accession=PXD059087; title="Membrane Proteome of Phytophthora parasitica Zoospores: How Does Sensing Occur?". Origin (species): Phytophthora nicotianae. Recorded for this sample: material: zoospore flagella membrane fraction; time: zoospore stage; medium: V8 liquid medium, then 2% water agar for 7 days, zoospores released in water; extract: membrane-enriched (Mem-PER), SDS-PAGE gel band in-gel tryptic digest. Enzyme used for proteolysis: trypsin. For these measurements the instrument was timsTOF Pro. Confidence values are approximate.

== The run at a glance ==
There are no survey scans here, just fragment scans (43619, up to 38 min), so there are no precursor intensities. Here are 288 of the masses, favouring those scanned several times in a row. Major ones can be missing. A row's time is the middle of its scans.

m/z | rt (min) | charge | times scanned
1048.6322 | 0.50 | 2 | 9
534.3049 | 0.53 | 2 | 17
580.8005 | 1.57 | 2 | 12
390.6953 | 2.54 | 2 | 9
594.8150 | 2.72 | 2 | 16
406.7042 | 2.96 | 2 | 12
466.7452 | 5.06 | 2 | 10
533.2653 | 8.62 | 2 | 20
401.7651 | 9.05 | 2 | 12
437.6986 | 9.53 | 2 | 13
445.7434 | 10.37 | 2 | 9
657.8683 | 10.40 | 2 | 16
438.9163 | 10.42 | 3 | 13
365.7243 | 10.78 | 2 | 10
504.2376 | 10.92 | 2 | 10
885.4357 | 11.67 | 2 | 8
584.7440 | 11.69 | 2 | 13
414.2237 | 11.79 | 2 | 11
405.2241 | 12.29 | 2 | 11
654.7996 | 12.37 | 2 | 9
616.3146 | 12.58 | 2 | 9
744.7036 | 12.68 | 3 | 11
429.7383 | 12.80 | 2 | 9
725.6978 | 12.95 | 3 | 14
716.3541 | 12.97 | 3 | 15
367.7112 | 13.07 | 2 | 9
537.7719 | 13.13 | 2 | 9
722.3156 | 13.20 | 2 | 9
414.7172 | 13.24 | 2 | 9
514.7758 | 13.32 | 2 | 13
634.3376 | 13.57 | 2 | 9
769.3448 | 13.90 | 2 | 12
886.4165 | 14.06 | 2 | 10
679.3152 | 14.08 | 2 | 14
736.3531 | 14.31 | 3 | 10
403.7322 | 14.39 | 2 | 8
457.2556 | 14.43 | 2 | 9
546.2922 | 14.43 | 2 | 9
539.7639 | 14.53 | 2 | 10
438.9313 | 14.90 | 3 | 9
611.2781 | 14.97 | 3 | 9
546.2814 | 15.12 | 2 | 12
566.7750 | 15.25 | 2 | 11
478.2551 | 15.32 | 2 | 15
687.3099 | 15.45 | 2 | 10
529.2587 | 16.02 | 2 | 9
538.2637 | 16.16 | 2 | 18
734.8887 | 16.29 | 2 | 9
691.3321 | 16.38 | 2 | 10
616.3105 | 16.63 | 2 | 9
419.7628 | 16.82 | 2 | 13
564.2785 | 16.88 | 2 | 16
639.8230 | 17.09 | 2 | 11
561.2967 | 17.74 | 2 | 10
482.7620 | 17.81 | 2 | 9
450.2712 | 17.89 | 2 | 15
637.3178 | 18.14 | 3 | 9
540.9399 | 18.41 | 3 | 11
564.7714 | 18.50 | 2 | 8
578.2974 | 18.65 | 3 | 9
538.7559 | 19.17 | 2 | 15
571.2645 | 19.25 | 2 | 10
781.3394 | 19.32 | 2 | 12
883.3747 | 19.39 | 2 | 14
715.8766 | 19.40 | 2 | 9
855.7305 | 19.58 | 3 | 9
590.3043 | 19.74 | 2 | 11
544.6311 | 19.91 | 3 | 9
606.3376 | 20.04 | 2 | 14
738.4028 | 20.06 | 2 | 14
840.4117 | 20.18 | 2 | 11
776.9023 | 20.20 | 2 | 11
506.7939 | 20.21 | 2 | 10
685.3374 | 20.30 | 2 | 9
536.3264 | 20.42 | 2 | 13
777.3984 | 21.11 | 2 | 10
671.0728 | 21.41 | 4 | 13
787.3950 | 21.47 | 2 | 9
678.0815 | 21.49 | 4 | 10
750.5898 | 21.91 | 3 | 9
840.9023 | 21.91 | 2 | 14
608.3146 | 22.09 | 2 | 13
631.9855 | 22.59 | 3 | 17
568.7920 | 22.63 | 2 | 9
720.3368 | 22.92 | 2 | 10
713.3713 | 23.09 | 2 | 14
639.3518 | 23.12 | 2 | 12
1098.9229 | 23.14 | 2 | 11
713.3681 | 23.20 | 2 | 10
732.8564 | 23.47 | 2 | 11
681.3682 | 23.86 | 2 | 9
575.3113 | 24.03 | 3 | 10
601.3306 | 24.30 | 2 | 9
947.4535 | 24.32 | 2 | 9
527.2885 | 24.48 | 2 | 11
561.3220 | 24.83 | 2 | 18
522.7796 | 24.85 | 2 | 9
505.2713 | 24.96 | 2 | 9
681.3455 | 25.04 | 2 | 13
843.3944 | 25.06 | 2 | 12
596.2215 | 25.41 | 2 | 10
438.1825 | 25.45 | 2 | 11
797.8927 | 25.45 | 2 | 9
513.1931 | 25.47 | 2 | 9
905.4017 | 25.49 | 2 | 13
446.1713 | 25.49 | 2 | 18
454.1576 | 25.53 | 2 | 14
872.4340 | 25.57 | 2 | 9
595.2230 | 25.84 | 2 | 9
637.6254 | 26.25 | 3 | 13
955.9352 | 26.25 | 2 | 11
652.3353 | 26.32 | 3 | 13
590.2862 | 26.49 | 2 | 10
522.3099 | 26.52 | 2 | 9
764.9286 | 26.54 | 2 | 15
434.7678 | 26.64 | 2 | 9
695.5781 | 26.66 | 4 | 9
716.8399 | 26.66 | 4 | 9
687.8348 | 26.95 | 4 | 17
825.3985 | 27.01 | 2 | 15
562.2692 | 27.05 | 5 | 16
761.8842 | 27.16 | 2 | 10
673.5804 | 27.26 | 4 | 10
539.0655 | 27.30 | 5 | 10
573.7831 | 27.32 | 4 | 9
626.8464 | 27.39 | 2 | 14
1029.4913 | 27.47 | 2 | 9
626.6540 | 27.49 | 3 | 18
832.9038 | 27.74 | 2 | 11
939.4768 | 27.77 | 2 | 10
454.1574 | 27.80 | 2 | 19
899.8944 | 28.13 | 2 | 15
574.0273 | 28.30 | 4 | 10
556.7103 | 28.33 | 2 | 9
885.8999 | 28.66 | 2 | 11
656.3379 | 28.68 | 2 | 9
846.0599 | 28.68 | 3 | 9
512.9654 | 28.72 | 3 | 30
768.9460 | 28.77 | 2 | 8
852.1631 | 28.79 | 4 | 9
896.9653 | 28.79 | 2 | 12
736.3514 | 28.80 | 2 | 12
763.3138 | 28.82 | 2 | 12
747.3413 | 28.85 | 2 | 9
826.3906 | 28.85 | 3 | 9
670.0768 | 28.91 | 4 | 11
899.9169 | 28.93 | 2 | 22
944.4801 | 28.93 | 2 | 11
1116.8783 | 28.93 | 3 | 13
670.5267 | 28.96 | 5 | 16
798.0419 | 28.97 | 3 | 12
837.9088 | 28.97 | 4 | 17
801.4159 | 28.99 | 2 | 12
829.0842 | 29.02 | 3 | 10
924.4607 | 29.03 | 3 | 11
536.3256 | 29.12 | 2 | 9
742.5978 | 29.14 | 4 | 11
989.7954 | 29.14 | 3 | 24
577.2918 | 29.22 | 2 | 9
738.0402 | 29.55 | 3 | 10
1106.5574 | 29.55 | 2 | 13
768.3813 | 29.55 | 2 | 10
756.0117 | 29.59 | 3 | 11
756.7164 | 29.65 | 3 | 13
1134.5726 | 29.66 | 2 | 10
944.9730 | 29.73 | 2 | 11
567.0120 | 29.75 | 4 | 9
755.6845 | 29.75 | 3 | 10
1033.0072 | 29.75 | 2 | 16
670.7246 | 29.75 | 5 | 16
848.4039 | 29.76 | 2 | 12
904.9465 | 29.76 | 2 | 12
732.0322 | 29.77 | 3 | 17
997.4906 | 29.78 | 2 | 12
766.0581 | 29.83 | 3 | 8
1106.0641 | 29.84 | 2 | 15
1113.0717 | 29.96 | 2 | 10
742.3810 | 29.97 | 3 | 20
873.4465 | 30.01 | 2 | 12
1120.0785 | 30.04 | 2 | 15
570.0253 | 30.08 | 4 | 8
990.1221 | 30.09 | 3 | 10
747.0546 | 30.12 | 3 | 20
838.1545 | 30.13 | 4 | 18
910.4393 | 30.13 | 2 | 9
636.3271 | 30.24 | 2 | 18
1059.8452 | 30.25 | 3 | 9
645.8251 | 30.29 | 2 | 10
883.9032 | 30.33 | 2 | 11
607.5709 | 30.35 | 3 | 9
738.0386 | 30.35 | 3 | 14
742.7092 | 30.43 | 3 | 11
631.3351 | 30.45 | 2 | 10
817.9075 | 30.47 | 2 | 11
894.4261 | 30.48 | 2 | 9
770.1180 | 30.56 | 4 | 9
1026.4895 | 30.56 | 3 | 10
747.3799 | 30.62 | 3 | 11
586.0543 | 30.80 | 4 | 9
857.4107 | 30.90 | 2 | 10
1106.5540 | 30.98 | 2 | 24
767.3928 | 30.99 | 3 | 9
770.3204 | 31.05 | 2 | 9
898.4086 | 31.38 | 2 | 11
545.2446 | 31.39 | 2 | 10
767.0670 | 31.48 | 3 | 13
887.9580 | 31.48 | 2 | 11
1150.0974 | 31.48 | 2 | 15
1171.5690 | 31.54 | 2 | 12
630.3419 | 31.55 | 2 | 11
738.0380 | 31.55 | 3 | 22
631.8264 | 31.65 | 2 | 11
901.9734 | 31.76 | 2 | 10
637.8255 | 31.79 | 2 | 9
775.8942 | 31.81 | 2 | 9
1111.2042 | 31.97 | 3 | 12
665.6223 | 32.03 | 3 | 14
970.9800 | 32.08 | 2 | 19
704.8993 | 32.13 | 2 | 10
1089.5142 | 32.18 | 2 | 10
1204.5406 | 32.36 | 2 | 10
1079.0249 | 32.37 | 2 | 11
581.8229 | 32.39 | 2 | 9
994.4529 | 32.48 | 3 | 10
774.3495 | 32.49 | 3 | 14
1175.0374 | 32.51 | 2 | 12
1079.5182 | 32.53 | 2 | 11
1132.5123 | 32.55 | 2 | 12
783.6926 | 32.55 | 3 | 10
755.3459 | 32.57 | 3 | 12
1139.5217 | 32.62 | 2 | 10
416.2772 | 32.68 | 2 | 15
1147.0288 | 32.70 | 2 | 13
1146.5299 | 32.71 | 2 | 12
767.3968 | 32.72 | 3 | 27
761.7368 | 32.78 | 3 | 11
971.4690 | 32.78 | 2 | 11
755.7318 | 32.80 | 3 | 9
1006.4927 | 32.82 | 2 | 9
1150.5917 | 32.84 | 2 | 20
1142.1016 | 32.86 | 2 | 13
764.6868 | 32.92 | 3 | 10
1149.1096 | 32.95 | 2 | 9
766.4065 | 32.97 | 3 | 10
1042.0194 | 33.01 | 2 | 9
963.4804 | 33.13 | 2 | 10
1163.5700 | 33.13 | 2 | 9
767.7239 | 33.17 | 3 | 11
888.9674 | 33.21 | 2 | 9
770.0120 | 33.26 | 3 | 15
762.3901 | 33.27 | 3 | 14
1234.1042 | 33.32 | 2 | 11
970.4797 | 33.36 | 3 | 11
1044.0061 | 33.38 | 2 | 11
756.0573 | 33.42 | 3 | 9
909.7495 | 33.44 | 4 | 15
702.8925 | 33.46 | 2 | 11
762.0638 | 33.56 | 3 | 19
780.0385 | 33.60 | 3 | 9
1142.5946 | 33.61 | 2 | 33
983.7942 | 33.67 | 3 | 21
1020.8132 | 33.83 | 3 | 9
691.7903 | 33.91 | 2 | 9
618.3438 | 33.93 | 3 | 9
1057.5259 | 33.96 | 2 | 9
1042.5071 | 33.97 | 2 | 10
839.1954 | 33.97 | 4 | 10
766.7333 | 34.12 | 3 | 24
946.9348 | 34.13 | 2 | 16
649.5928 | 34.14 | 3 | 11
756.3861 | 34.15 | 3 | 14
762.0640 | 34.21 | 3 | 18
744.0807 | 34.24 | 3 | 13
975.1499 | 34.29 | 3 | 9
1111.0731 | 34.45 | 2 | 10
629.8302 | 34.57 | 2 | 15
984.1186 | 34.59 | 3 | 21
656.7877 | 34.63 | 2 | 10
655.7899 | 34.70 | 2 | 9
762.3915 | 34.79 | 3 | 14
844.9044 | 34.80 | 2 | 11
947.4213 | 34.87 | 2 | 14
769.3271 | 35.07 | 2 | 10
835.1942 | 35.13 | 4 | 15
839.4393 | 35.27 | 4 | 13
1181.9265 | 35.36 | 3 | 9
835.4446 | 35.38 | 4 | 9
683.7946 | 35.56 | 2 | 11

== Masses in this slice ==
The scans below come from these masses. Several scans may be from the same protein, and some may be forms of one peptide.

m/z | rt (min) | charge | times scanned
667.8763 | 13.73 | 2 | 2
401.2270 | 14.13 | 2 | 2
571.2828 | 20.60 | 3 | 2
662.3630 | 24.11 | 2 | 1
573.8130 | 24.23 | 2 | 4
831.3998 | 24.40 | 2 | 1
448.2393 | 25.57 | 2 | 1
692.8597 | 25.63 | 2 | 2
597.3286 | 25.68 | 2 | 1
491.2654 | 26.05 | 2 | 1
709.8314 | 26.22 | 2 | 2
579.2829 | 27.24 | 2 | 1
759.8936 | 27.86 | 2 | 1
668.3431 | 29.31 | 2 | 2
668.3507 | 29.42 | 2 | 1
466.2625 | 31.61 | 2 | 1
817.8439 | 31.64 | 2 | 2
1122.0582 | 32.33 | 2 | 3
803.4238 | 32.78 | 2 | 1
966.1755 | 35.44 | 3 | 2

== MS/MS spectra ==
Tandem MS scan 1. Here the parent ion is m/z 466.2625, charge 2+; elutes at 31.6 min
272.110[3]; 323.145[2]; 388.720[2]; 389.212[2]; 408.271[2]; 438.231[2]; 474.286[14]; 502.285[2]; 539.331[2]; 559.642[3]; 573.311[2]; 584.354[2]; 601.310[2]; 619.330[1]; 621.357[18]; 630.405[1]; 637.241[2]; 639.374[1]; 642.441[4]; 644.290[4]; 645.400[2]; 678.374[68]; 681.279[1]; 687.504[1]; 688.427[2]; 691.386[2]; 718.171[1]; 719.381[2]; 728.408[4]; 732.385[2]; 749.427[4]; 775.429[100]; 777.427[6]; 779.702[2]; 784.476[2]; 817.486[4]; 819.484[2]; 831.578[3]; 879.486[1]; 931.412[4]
Identified fragments:
775.429	y6
678.374	y5
621.357	y4
474.286	y3
601.310	internal-PGFWL
Rank 1: GVPGFWLR
Probability correct: 95%
From: Nucleosome assembly protein 1 4 (AM587_10004083, A0A0W8BF79)

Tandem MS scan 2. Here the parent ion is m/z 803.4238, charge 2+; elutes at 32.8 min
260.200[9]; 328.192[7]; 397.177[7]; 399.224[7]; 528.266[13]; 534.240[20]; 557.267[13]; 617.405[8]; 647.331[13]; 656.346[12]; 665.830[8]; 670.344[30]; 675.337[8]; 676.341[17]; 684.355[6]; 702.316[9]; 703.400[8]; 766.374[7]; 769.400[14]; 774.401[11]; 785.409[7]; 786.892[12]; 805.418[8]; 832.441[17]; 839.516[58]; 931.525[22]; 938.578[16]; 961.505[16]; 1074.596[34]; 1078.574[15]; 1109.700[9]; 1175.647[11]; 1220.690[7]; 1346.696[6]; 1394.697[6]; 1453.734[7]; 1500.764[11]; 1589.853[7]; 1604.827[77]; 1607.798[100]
Identified fragments:
931.525	y8
832.441	y7
1078.574	y9
528.266	b5
774.401	b7
675.337	b6
703.400	y6
399.224	b4
328.192	b3
Rank 1: VLDAEFVETQIVDK
Probability correct: 90%
From: Uncharacterized protein (L917_21148, W2K086)

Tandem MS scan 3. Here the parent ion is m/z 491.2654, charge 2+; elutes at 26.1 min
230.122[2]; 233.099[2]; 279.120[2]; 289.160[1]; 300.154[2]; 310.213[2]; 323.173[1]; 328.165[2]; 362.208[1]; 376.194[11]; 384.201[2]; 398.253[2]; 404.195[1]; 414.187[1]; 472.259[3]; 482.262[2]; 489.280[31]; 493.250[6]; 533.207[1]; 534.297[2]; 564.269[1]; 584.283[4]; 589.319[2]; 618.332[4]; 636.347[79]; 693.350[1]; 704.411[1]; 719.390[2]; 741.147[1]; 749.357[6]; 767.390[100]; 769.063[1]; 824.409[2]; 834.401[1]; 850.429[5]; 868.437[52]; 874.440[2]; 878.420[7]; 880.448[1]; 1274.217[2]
Identified fragments:
767.390	y6
636.347	y5
868.437	y7
489.280	y4
376.194	y3
493.250	b4
850.429	y7-H2O
618.332	y5-H2O
472.259	y4-NH3
482.262	prec-H2O++
384.201	y6++
289.160	y2
Rank 1: LTMFLSNR
Probability correct: 99%
From: Lysine--tRNA ligase (L914_20900, W2HT87)

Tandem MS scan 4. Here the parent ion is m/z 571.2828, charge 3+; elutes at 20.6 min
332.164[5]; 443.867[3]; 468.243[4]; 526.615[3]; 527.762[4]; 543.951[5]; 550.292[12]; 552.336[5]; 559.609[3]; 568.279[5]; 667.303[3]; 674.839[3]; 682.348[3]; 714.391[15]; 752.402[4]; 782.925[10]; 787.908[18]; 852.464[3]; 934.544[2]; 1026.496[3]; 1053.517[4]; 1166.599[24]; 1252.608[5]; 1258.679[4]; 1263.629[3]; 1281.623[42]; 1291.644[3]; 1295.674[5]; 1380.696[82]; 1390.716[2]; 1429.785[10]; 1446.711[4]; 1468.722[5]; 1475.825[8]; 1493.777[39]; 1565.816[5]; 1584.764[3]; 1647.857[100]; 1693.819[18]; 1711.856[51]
Identified fragments:
1380.696	y12
1711.856	prec
1281.623	y11
1493.777	y13
1166.599	y10
714.391	y6
332.164	b3
1053.517	y9
1263.629	y11-H2O
Rank 1: M(ox)ALVDLSDHYPVHAK
Probability correct: 90%
From: sphingomyelin phosphodiesterase (AM587_10005425, A0A0W8BV35)

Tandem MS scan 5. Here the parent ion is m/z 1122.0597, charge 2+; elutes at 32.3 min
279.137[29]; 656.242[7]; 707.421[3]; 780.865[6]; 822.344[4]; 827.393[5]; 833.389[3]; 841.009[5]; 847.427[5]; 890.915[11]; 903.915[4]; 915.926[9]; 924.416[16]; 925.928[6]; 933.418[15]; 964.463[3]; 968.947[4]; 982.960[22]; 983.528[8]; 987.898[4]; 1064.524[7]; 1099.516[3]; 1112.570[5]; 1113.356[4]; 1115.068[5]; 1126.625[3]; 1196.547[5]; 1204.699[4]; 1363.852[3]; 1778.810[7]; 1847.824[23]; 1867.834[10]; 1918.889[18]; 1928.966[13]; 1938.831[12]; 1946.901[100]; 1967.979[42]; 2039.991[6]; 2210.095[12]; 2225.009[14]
Identified fragments: -
Rank 1: unknown

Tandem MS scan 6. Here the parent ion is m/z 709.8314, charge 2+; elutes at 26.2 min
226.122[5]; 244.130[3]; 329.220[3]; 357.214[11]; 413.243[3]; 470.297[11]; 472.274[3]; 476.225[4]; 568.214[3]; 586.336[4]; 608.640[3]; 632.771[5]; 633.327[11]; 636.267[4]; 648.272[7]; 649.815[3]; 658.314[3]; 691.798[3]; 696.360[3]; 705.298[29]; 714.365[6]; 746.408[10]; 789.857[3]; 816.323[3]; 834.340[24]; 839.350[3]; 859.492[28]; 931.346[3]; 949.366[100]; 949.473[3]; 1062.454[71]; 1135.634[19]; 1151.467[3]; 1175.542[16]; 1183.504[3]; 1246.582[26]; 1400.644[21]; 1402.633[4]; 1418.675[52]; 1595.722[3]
Identified fragments:
949.366	y8
1062.454	y9
705.298	y6
1246.582	y11
834.340	y7
1175.542	y10
470.297	b5
357.214	b4
648.272	y5
714.365	b7
226.122	b3-H2O
476.225	y3
329.220	a4
931.346	y8-H2O
816.323	y7-H2O
696.360	b7-H2O
413.243	internal-ALID
244.130	b3
Rank 1: ATALIDEGGDWDR
Probability correct: 99%
From: PCI domain-containing protein (L915_03405, W2HE69)

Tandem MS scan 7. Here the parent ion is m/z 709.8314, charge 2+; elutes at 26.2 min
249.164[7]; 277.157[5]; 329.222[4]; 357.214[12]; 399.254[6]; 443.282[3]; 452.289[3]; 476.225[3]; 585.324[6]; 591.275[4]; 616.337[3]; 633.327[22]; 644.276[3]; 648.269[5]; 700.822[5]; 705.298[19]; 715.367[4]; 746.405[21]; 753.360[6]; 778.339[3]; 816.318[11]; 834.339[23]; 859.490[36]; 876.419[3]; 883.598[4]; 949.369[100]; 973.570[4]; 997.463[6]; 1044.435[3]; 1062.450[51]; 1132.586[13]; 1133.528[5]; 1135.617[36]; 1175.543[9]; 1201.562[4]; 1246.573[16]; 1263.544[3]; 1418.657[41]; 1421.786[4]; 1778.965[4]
The same precursor as scan 6 and at about the same time. The peaks in common include scan 6's y3, y5, y6, y7, y8, y9, y10 and y11.
Identified fragments:
949.369	y8
1062.450	y9
1418.657	prec
834.339	y7
705.298	y6
1246.573	y11
357.214	b4
816.318	y7-H2O
1175.543	y10
585.324	b6
648.269	y5
700.822	prec-H2O++
452.289	b5-H2O
1044.435	y9-H2O
476.225	y3
Rank 1: ATALIDEGGDWDR
Probability correct: 99%
From: PCI domain-containing protein (L915_03405, W2HE69)

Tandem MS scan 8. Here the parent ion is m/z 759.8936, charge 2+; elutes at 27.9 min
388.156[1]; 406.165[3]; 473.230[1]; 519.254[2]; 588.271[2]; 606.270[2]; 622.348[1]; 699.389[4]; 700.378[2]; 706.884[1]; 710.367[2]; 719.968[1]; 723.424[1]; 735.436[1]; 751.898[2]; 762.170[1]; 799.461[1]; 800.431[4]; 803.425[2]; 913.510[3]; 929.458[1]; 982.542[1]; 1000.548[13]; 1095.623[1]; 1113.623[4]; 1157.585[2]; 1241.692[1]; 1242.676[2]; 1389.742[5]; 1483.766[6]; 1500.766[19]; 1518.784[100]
Identified fragments:
1518.784	prec
1000.548	y10
1389.742	y13
800.431	y8
1113.623	y11
699.389	y7
406.165	b3
913.510	y9
1157.585	b10
606.270	b5
1242.676	y12
519.254	b4
588.271	b5-H2O
982.542	y10-H2O
1095.623	y11-H2O
388.156	b3-H2O
Rank 1: EFEISLTHSLASGK
Probability correct: 99%
From: sphingomyelin phosphodiesterase (AM587_10005425, A0A0W8BV35)

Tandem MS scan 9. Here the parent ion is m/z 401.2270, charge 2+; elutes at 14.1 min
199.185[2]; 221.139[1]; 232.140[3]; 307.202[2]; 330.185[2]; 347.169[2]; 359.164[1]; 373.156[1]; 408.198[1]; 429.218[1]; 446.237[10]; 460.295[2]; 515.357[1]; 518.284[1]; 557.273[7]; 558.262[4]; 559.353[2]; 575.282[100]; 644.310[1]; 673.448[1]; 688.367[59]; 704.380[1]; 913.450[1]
Identified fragments:
575.282	y5
688.367	y6
446.237	y4
557.273	y5-H2O
558.262	y5-NH3
232.140	y2
347.169	y3
Rank 1: LLEVDGR
Probability correct: 99%
From: Ras-related protein RABB1b (AM587_10017440, W2JHH1)

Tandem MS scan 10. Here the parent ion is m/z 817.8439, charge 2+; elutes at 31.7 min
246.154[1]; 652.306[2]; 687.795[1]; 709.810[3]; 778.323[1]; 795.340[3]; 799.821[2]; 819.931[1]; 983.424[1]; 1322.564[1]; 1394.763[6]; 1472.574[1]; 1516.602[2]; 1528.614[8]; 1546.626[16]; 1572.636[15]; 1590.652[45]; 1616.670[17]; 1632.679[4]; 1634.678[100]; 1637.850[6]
Identified fragments: -
Rank 1: not identified

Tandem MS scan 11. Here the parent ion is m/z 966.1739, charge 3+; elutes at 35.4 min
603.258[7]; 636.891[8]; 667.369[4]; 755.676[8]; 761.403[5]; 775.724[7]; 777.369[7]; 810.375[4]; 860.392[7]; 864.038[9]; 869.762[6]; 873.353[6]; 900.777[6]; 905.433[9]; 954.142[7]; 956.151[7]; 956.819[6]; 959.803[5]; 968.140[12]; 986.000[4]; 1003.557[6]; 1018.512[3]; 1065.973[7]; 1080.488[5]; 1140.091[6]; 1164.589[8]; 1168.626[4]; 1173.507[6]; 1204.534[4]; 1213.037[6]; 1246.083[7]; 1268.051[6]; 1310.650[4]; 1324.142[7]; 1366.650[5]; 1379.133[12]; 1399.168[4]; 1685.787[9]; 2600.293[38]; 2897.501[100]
Identified fragments: -
Rank 1: none found

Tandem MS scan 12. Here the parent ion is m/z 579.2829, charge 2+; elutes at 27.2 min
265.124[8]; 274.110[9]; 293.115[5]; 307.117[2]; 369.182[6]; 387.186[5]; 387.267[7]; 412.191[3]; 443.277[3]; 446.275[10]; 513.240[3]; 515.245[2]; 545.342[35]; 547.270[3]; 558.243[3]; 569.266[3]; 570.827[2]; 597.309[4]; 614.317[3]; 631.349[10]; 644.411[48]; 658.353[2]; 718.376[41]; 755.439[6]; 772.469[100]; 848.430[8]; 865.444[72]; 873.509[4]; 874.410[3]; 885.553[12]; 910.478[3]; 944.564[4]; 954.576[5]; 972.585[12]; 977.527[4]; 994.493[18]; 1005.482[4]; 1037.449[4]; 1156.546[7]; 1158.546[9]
Identified fragments:
865.444	y7
718.376	y6
994.493	y8
631.349	y5
265.124	a2
848.430	y7-NH3
387.267	y3
293.115	b2
614.317	y5-NH3
412.191	a3
Rank 1: YEFSEDVLR
Probability correct: 99%
From: Ribonuclease Z (AM587_10016216, W2FLU1)

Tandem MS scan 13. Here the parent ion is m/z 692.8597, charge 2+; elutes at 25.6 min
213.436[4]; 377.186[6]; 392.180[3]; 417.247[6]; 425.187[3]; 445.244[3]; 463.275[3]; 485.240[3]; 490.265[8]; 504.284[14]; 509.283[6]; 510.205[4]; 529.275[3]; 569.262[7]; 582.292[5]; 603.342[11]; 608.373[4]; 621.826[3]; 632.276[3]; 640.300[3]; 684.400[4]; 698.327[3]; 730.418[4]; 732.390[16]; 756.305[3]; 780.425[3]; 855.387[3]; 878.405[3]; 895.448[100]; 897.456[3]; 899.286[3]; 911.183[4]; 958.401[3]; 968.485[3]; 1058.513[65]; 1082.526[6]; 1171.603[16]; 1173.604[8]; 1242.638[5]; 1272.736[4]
Identified fragments:
895.448	y8
1058.513	y9
732.390	y7
1171.603	y10
504.284	y5
603.342	y6
490.265	b5
569.262	internal-LYYE
1082.526	b10
417.247	y4
1242.638	y11
392.180	internal-YEV
968.485	b9
621.826	y11++
Rank 1: AAALYYEVSNVGK
Probability correct: 99%
From: sphingomyelin phosphodiesterase (AM587_10005425, A0A0W8BV35)

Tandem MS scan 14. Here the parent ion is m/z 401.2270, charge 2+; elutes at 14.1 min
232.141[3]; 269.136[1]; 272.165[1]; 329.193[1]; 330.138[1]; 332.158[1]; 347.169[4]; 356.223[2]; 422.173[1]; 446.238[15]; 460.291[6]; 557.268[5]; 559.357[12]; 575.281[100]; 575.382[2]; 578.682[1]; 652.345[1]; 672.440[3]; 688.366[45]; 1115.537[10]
Same precursor as scan 9 and at about the same time. Shared peaks include that scan's y2, y3, y4, y5 and y6.
Identified fragments:
575.281	y5
688.366	y6
446.238	y4
557.268	y5-H2O
347.169	y3
232.141	y2
356.223	b3
Rank 1: LLEVDGR
Probability correct: 99%
From: Ras-related protein RABB1b (AM587_10017440, W2JHH1)

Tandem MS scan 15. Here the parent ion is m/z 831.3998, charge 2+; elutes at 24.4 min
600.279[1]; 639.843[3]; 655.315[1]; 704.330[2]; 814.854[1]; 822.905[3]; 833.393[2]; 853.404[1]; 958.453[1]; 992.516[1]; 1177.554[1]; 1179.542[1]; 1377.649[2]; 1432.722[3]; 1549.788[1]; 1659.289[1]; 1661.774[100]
Identified fragments:
1661.774	prec
704.330	y6
1377.649	y12
1177.554	y10
600.279	b5
958.453	b8
Rank 1: HFTVDWTAPQSNMK
Probability correct: 90%
From: sphingomyelin phosphodiesterase (AM587_10005425, A0A0W8BV35)

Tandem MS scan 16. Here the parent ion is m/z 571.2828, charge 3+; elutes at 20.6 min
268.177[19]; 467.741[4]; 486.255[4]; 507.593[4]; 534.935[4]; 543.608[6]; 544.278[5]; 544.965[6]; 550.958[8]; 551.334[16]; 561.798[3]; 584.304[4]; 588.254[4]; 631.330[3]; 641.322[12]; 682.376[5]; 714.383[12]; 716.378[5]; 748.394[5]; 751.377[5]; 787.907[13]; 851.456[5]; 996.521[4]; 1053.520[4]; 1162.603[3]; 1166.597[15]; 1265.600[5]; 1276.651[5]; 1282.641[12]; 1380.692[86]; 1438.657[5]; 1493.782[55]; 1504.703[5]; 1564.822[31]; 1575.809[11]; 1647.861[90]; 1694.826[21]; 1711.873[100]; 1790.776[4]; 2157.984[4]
The same precursor as scan 4 and at about the same time. Recurring here: that scan's y6, y9, y10, y12 and y13.
Identified fragments:
1380.692	y12
1493.782	y13
1564.822	y14
551.334	y5
1166.597	y10
641.322	y11++
714.383	y6
851.456	y7
682.376	b7-CH4SO
1053.520	y9
Rank 1: M(ox)ALVDLSDHYPVHAK
Probability correct: 90%
From: sphingomyelin phosphodiesterase (AM587_10005425, A0A0W8BV35)

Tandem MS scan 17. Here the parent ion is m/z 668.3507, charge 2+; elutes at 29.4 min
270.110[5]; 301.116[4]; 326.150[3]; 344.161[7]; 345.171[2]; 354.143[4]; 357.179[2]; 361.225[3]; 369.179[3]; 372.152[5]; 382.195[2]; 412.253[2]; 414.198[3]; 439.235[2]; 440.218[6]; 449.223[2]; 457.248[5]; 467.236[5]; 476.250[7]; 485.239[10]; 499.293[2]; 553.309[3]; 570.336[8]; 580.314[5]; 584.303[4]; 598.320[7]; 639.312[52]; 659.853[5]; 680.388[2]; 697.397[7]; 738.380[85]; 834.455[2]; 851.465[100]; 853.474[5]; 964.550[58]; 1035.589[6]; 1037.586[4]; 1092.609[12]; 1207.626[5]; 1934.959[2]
Identified fragments:
851.465	y7
738.380	y6
964.550	y8
639.312	y5
1092.609	y10
485.239	b6
476.250	y4
598.320	b7
697.397	b8
1035.589	y9
372.152	b5
580.314	b7-H2O
1207.626	y11
301.116	b4
354.143	b5-H2O
361.225	y3
357.179	internal-DGAL
Rank 1: GADGALLVYDVSR
Probability correct: 99%
From: Ras-related protein RABB1b (AM587_10017440, W2JHH1)

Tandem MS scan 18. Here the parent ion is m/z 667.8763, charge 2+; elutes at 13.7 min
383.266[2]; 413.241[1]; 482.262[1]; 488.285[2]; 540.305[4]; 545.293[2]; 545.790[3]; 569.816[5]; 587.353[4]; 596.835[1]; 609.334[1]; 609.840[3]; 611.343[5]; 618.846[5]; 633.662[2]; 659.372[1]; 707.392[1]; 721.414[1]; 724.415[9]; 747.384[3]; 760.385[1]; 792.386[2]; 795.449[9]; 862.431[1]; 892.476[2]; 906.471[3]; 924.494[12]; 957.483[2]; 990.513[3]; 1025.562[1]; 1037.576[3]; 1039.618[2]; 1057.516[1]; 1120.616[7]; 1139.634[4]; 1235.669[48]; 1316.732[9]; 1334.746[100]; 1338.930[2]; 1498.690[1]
Identified fragments:
1334.746	prec
1235.669	y11
924.494	y8
724.415	y6
795.449	y7
1120.616	y10-H2O
611.343	b6
569.816	y10++
540.305	b5
587.353	y5
1037.576	y9
488.285	y4
545.293	b10++
707.392	y6-NH3
609.334	y11-H2O++
Rank 1: VPTLEAHVNQVK
Probability correct: 99%
From: sphingomyelin phosphodiesterase (AM587_10005425, A0A0W8BV35)

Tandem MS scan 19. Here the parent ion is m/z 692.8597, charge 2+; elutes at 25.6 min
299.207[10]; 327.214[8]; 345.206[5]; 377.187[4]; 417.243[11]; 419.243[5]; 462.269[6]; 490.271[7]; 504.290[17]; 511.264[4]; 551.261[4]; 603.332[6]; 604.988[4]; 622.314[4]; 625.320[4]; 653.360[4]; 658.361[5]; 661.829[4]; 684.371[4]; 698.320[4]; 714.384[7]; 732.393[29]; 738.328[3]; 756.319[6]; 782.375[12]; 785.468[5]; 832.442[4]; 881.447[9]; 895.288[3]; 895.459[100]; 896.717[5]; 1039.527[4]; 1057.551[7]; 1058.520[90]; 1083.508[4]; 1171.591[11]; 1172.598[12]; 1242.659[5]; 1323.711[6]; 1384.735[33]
The same precursor as scan 13 and at about the same time. Shared peaks include scan 13's b5, y4, y7, y8, y9, y10 and y11.
Identified fragments:
895.459	y8
1058.520	y9
732.393	y7
1172.598	y10 M+1
782.375	b7
417.243	y4
1171.591	y10
881.447	b8
490.271	b5
714.384	y7-H2O
1242.659	y11
Rank 1: AAALYYEVSNVGK
Probability correct: 99%
From: sphingomyelin phosphodiesterase (AM587_10005425, A0A0W8BV35)

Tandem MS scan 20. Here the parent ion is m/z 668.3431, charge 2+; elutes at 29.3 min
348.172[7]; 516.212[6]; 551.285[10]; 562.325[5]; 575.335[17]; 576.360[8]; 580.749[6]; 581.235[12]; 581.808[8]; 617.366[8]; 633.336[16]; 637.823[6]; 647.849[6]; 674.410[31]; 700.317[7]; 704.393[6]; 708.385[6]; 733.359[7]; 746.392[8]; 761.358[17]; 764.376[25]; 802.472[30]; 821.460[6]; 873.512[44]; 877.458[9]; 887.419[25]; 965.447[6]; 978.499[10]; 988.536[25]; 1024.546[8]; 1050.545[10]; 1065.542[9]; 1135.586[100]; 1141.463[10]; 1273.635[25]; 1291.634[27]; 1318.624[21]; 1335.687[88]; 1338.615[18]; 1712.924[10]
Identified fragments:
1135.586	y10
1335.687	prec
873.512	y8
674.410	y6
802.472	y7
988.536	y9
575.335	y5
761.358	b7
733.359	a7
516.212	b5-H2O
Rank 1: AEFDAQVSEVLK
Probability correct: 99%
From: Trifunctional purine biosynthetic protein adenosine-3 (L916_17057, W2I8R0)

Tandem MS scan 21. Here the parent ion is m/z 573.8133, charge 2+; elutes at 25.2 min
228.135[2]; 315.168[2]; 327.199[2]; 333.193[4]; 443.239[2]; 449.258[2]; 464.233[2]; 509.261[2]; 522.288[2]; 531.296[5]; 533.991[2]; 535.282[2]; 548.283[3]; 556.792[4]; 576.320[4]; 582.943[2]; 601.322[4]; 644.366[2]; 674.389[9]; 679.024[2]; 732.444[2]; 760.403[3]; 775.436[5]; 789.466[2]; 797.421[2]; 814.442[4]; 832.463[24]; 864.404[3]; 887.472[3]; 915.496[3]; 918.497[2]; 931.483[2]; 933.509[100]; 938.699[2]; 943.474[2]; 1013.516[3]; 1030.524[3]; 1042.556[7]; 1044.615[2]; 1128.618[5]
Identified fragments:
933.509	y8
832.463	y7
674.389	y5
775.436	y6
333.193	y2
814.442	b8
915.496	y8-H2O
315.168	b3
797.421	b8-NH3
Rank 1: NVTGTVIEWK
Probability correct: 99%
From: Nucleosome assembly protein 1 4 (AM587_10004083, A0A0W8BF79)

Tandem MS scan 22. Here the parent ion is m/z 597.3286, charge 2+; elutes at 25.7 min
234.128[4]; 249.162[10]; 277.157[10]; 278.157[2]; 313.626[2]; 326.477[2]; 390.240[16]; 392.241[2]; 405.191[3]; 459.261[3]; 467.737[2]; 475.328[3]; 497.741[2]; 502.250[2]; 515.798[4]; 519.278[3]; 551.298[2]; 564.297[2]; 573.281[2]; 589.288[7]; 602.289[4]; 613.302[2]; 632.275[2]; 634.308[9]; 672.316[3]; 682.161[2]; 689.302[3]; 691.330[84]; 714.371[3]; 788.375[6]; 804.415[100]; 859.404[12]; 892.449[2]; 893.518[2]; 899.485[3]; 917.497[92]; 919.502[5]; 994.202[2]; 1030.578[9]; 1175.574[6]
Identified fragments:
804.415	y8
917.497	y9
691.330	y7
390.240	b3
277.157	b2
249.162	a2
634.308	y6
1030.578	y10
515.798	y10++
459.261	y9++
519.278	y5
899.485	y9-H2O
502.250	y5-NH3
Rank 1: YIIIGDSEVGK
Probability correct: 99%
From: Ras-related protein RABB1b (AM587_10017440, W2JHH1)

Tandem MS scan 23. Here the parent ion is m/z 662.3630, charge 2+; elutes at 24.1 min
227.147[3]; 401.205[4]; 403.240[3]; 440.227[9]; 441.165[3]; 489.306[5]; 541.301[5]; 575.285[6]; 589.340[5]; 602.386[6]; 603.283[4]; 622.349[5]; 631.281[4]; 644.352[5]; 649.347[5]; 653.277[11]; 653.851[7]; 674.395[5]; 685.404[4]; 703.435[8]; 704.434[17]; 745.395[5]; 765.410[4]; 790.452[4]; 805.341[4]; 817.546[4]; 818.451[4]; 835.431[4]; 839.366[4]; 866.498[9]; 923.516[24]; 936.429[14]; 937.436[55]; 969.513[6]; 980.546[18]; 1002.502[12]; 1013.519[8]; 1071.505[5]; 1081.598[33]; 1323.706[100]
Identified fragments:
1081.598	y10
923.516	y8
980.546	y9
866.498	y7
703.435	y6
653.851	prec-NH3++
602.386	y5
489.306	y4
541.301	y10++
835.431	b8
603.283	b6-H2O
401.205	b4
Rank 1: EITGGYTITIQK
Probability correct: 99%
From: Lysine--tRNA ligase (L914_20900, W2HT87)

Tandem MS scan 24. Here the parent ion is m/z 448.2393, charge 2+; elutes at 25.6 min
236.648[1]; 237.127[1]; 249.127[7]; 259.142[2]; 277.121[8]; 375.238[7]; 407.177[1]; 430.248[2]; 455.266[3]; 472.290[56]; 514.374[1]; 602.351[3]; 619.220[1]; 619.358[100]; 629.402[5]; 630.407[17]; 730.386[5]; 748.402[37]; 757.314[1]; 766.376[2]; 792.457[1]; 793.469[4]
Identified fragments:
619.358	y5
472.290	y4
748.402	y6
277.121	b2
375.238	y3
249.127	a2
730.386	y6-H2O
455.266	y4-NH3
259.142	y2-NH3
236.648	y4++
Rank 1: FEFPVTR
Probability correct: 99%
From: sphingomyelin phosphodiesterase (AM587_10005425, A0A0W8BV35)

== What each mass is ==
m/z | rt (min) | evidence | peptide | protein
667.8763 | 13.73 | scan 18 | VPTLEAHVNQVK | sphingomyelin phosphodiesterase (A0A0W8BV35)
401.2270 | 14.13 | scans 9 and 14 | LLEVDGR | Ras-related protein RABB1b (W2JHH1)
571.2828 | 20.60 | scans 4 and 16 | M(ox)ALVDLSDHYPVHAK | sphingomyelin phosphodiesterase (A0A0W8BV35)
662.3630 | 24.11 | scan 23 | EITGGYTITIQK | Lysine--tRNA ligase (W2HT87)
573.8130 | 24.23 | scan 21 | NVTGTVIEWK | Nucleosome assembly protein 1 4 (A0A0W8BF79)
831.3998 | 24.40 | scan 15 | HFTVDWTAPQSNMK | sphingomyelin phosphodiesterase (A0A0W8BV35)
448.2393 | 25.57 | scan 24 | FEFPVTR | sphingomyelin phosphodiesterase (A0A0W8BV35)
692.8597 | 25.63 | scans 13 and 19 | AAALYYEVSNVGK | sphingomyelin phosphodiesterase (A0A0W8BV35)
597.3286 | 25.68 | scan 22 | YIIIGDSEVGK | Ras-related protein RABB1b (W2JHH1)
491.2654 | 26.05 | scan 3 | LTMFLSNR | Lysine--tRNA ligase (W2HT87)
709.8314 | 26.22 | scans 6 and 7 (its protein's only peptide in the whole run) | ATALIDEGGDWDR | PCI domain-containing protein (W2HE69) (rests on one peptide)
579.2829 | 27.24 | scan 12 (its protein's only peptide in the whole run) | YEFSEDVLR | Ribonuclease Z (W2FLU1) (rests on one peptide)
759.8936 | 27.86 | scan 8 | EFEISLTHSLASGK | sphingomyelin phosphodiesterase (A0A0W8BV35)
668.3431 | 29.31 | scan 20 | AEFDAQVSEVLK | Trifunctional purine biosynthetic protein adenosine-3 (W2I8R0)
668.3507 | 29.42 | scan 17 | GADGALLVYDVSR | Ras-related protein RABB1b (W2JHH1)
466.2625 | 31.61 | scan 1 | GVPGFWLR | Nucleosome assembly protein 1 4 (A0A0W8BF79)
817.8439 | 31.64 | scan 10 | no label | -
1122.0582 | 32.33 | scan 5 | no label | -
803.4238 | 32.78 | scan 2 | VLDAEFVETQIVDK | Uncharacterized protein (W2K086)
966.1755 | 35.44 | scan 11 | no label | -

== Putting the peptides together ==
- Scans 1 and 21: 2 peptides of Nucleosome assembly protein 1 4 (AM587_10004083, A0A0W8BF79). These scans cover residues 135-142 and 215-224 of its 928 residues.
- Scans 3 and 23: 2 peptides of Lysine--tRNA ligase (L914_20900, W2HT87). These scans cover residues 356-367 and 545-552 of its 652 residues.
- Scans 4, 8, 13, 15, 16, 18, 19 and 24: 6 peptides of sphingomyelin phosphodiesterase (AM587_10005425, A0A0W8BV35). These scans cover residues 301-348, 426-438 and 458-471 of its 882 residues.
- Scans 9, 14, 17 and 22: 3 peptides of Ras-related protein RABB1b (AM587_10017440, W2JHH1). These scans cover residues 8-18, 46-52 and 77-89 of its 207 residues.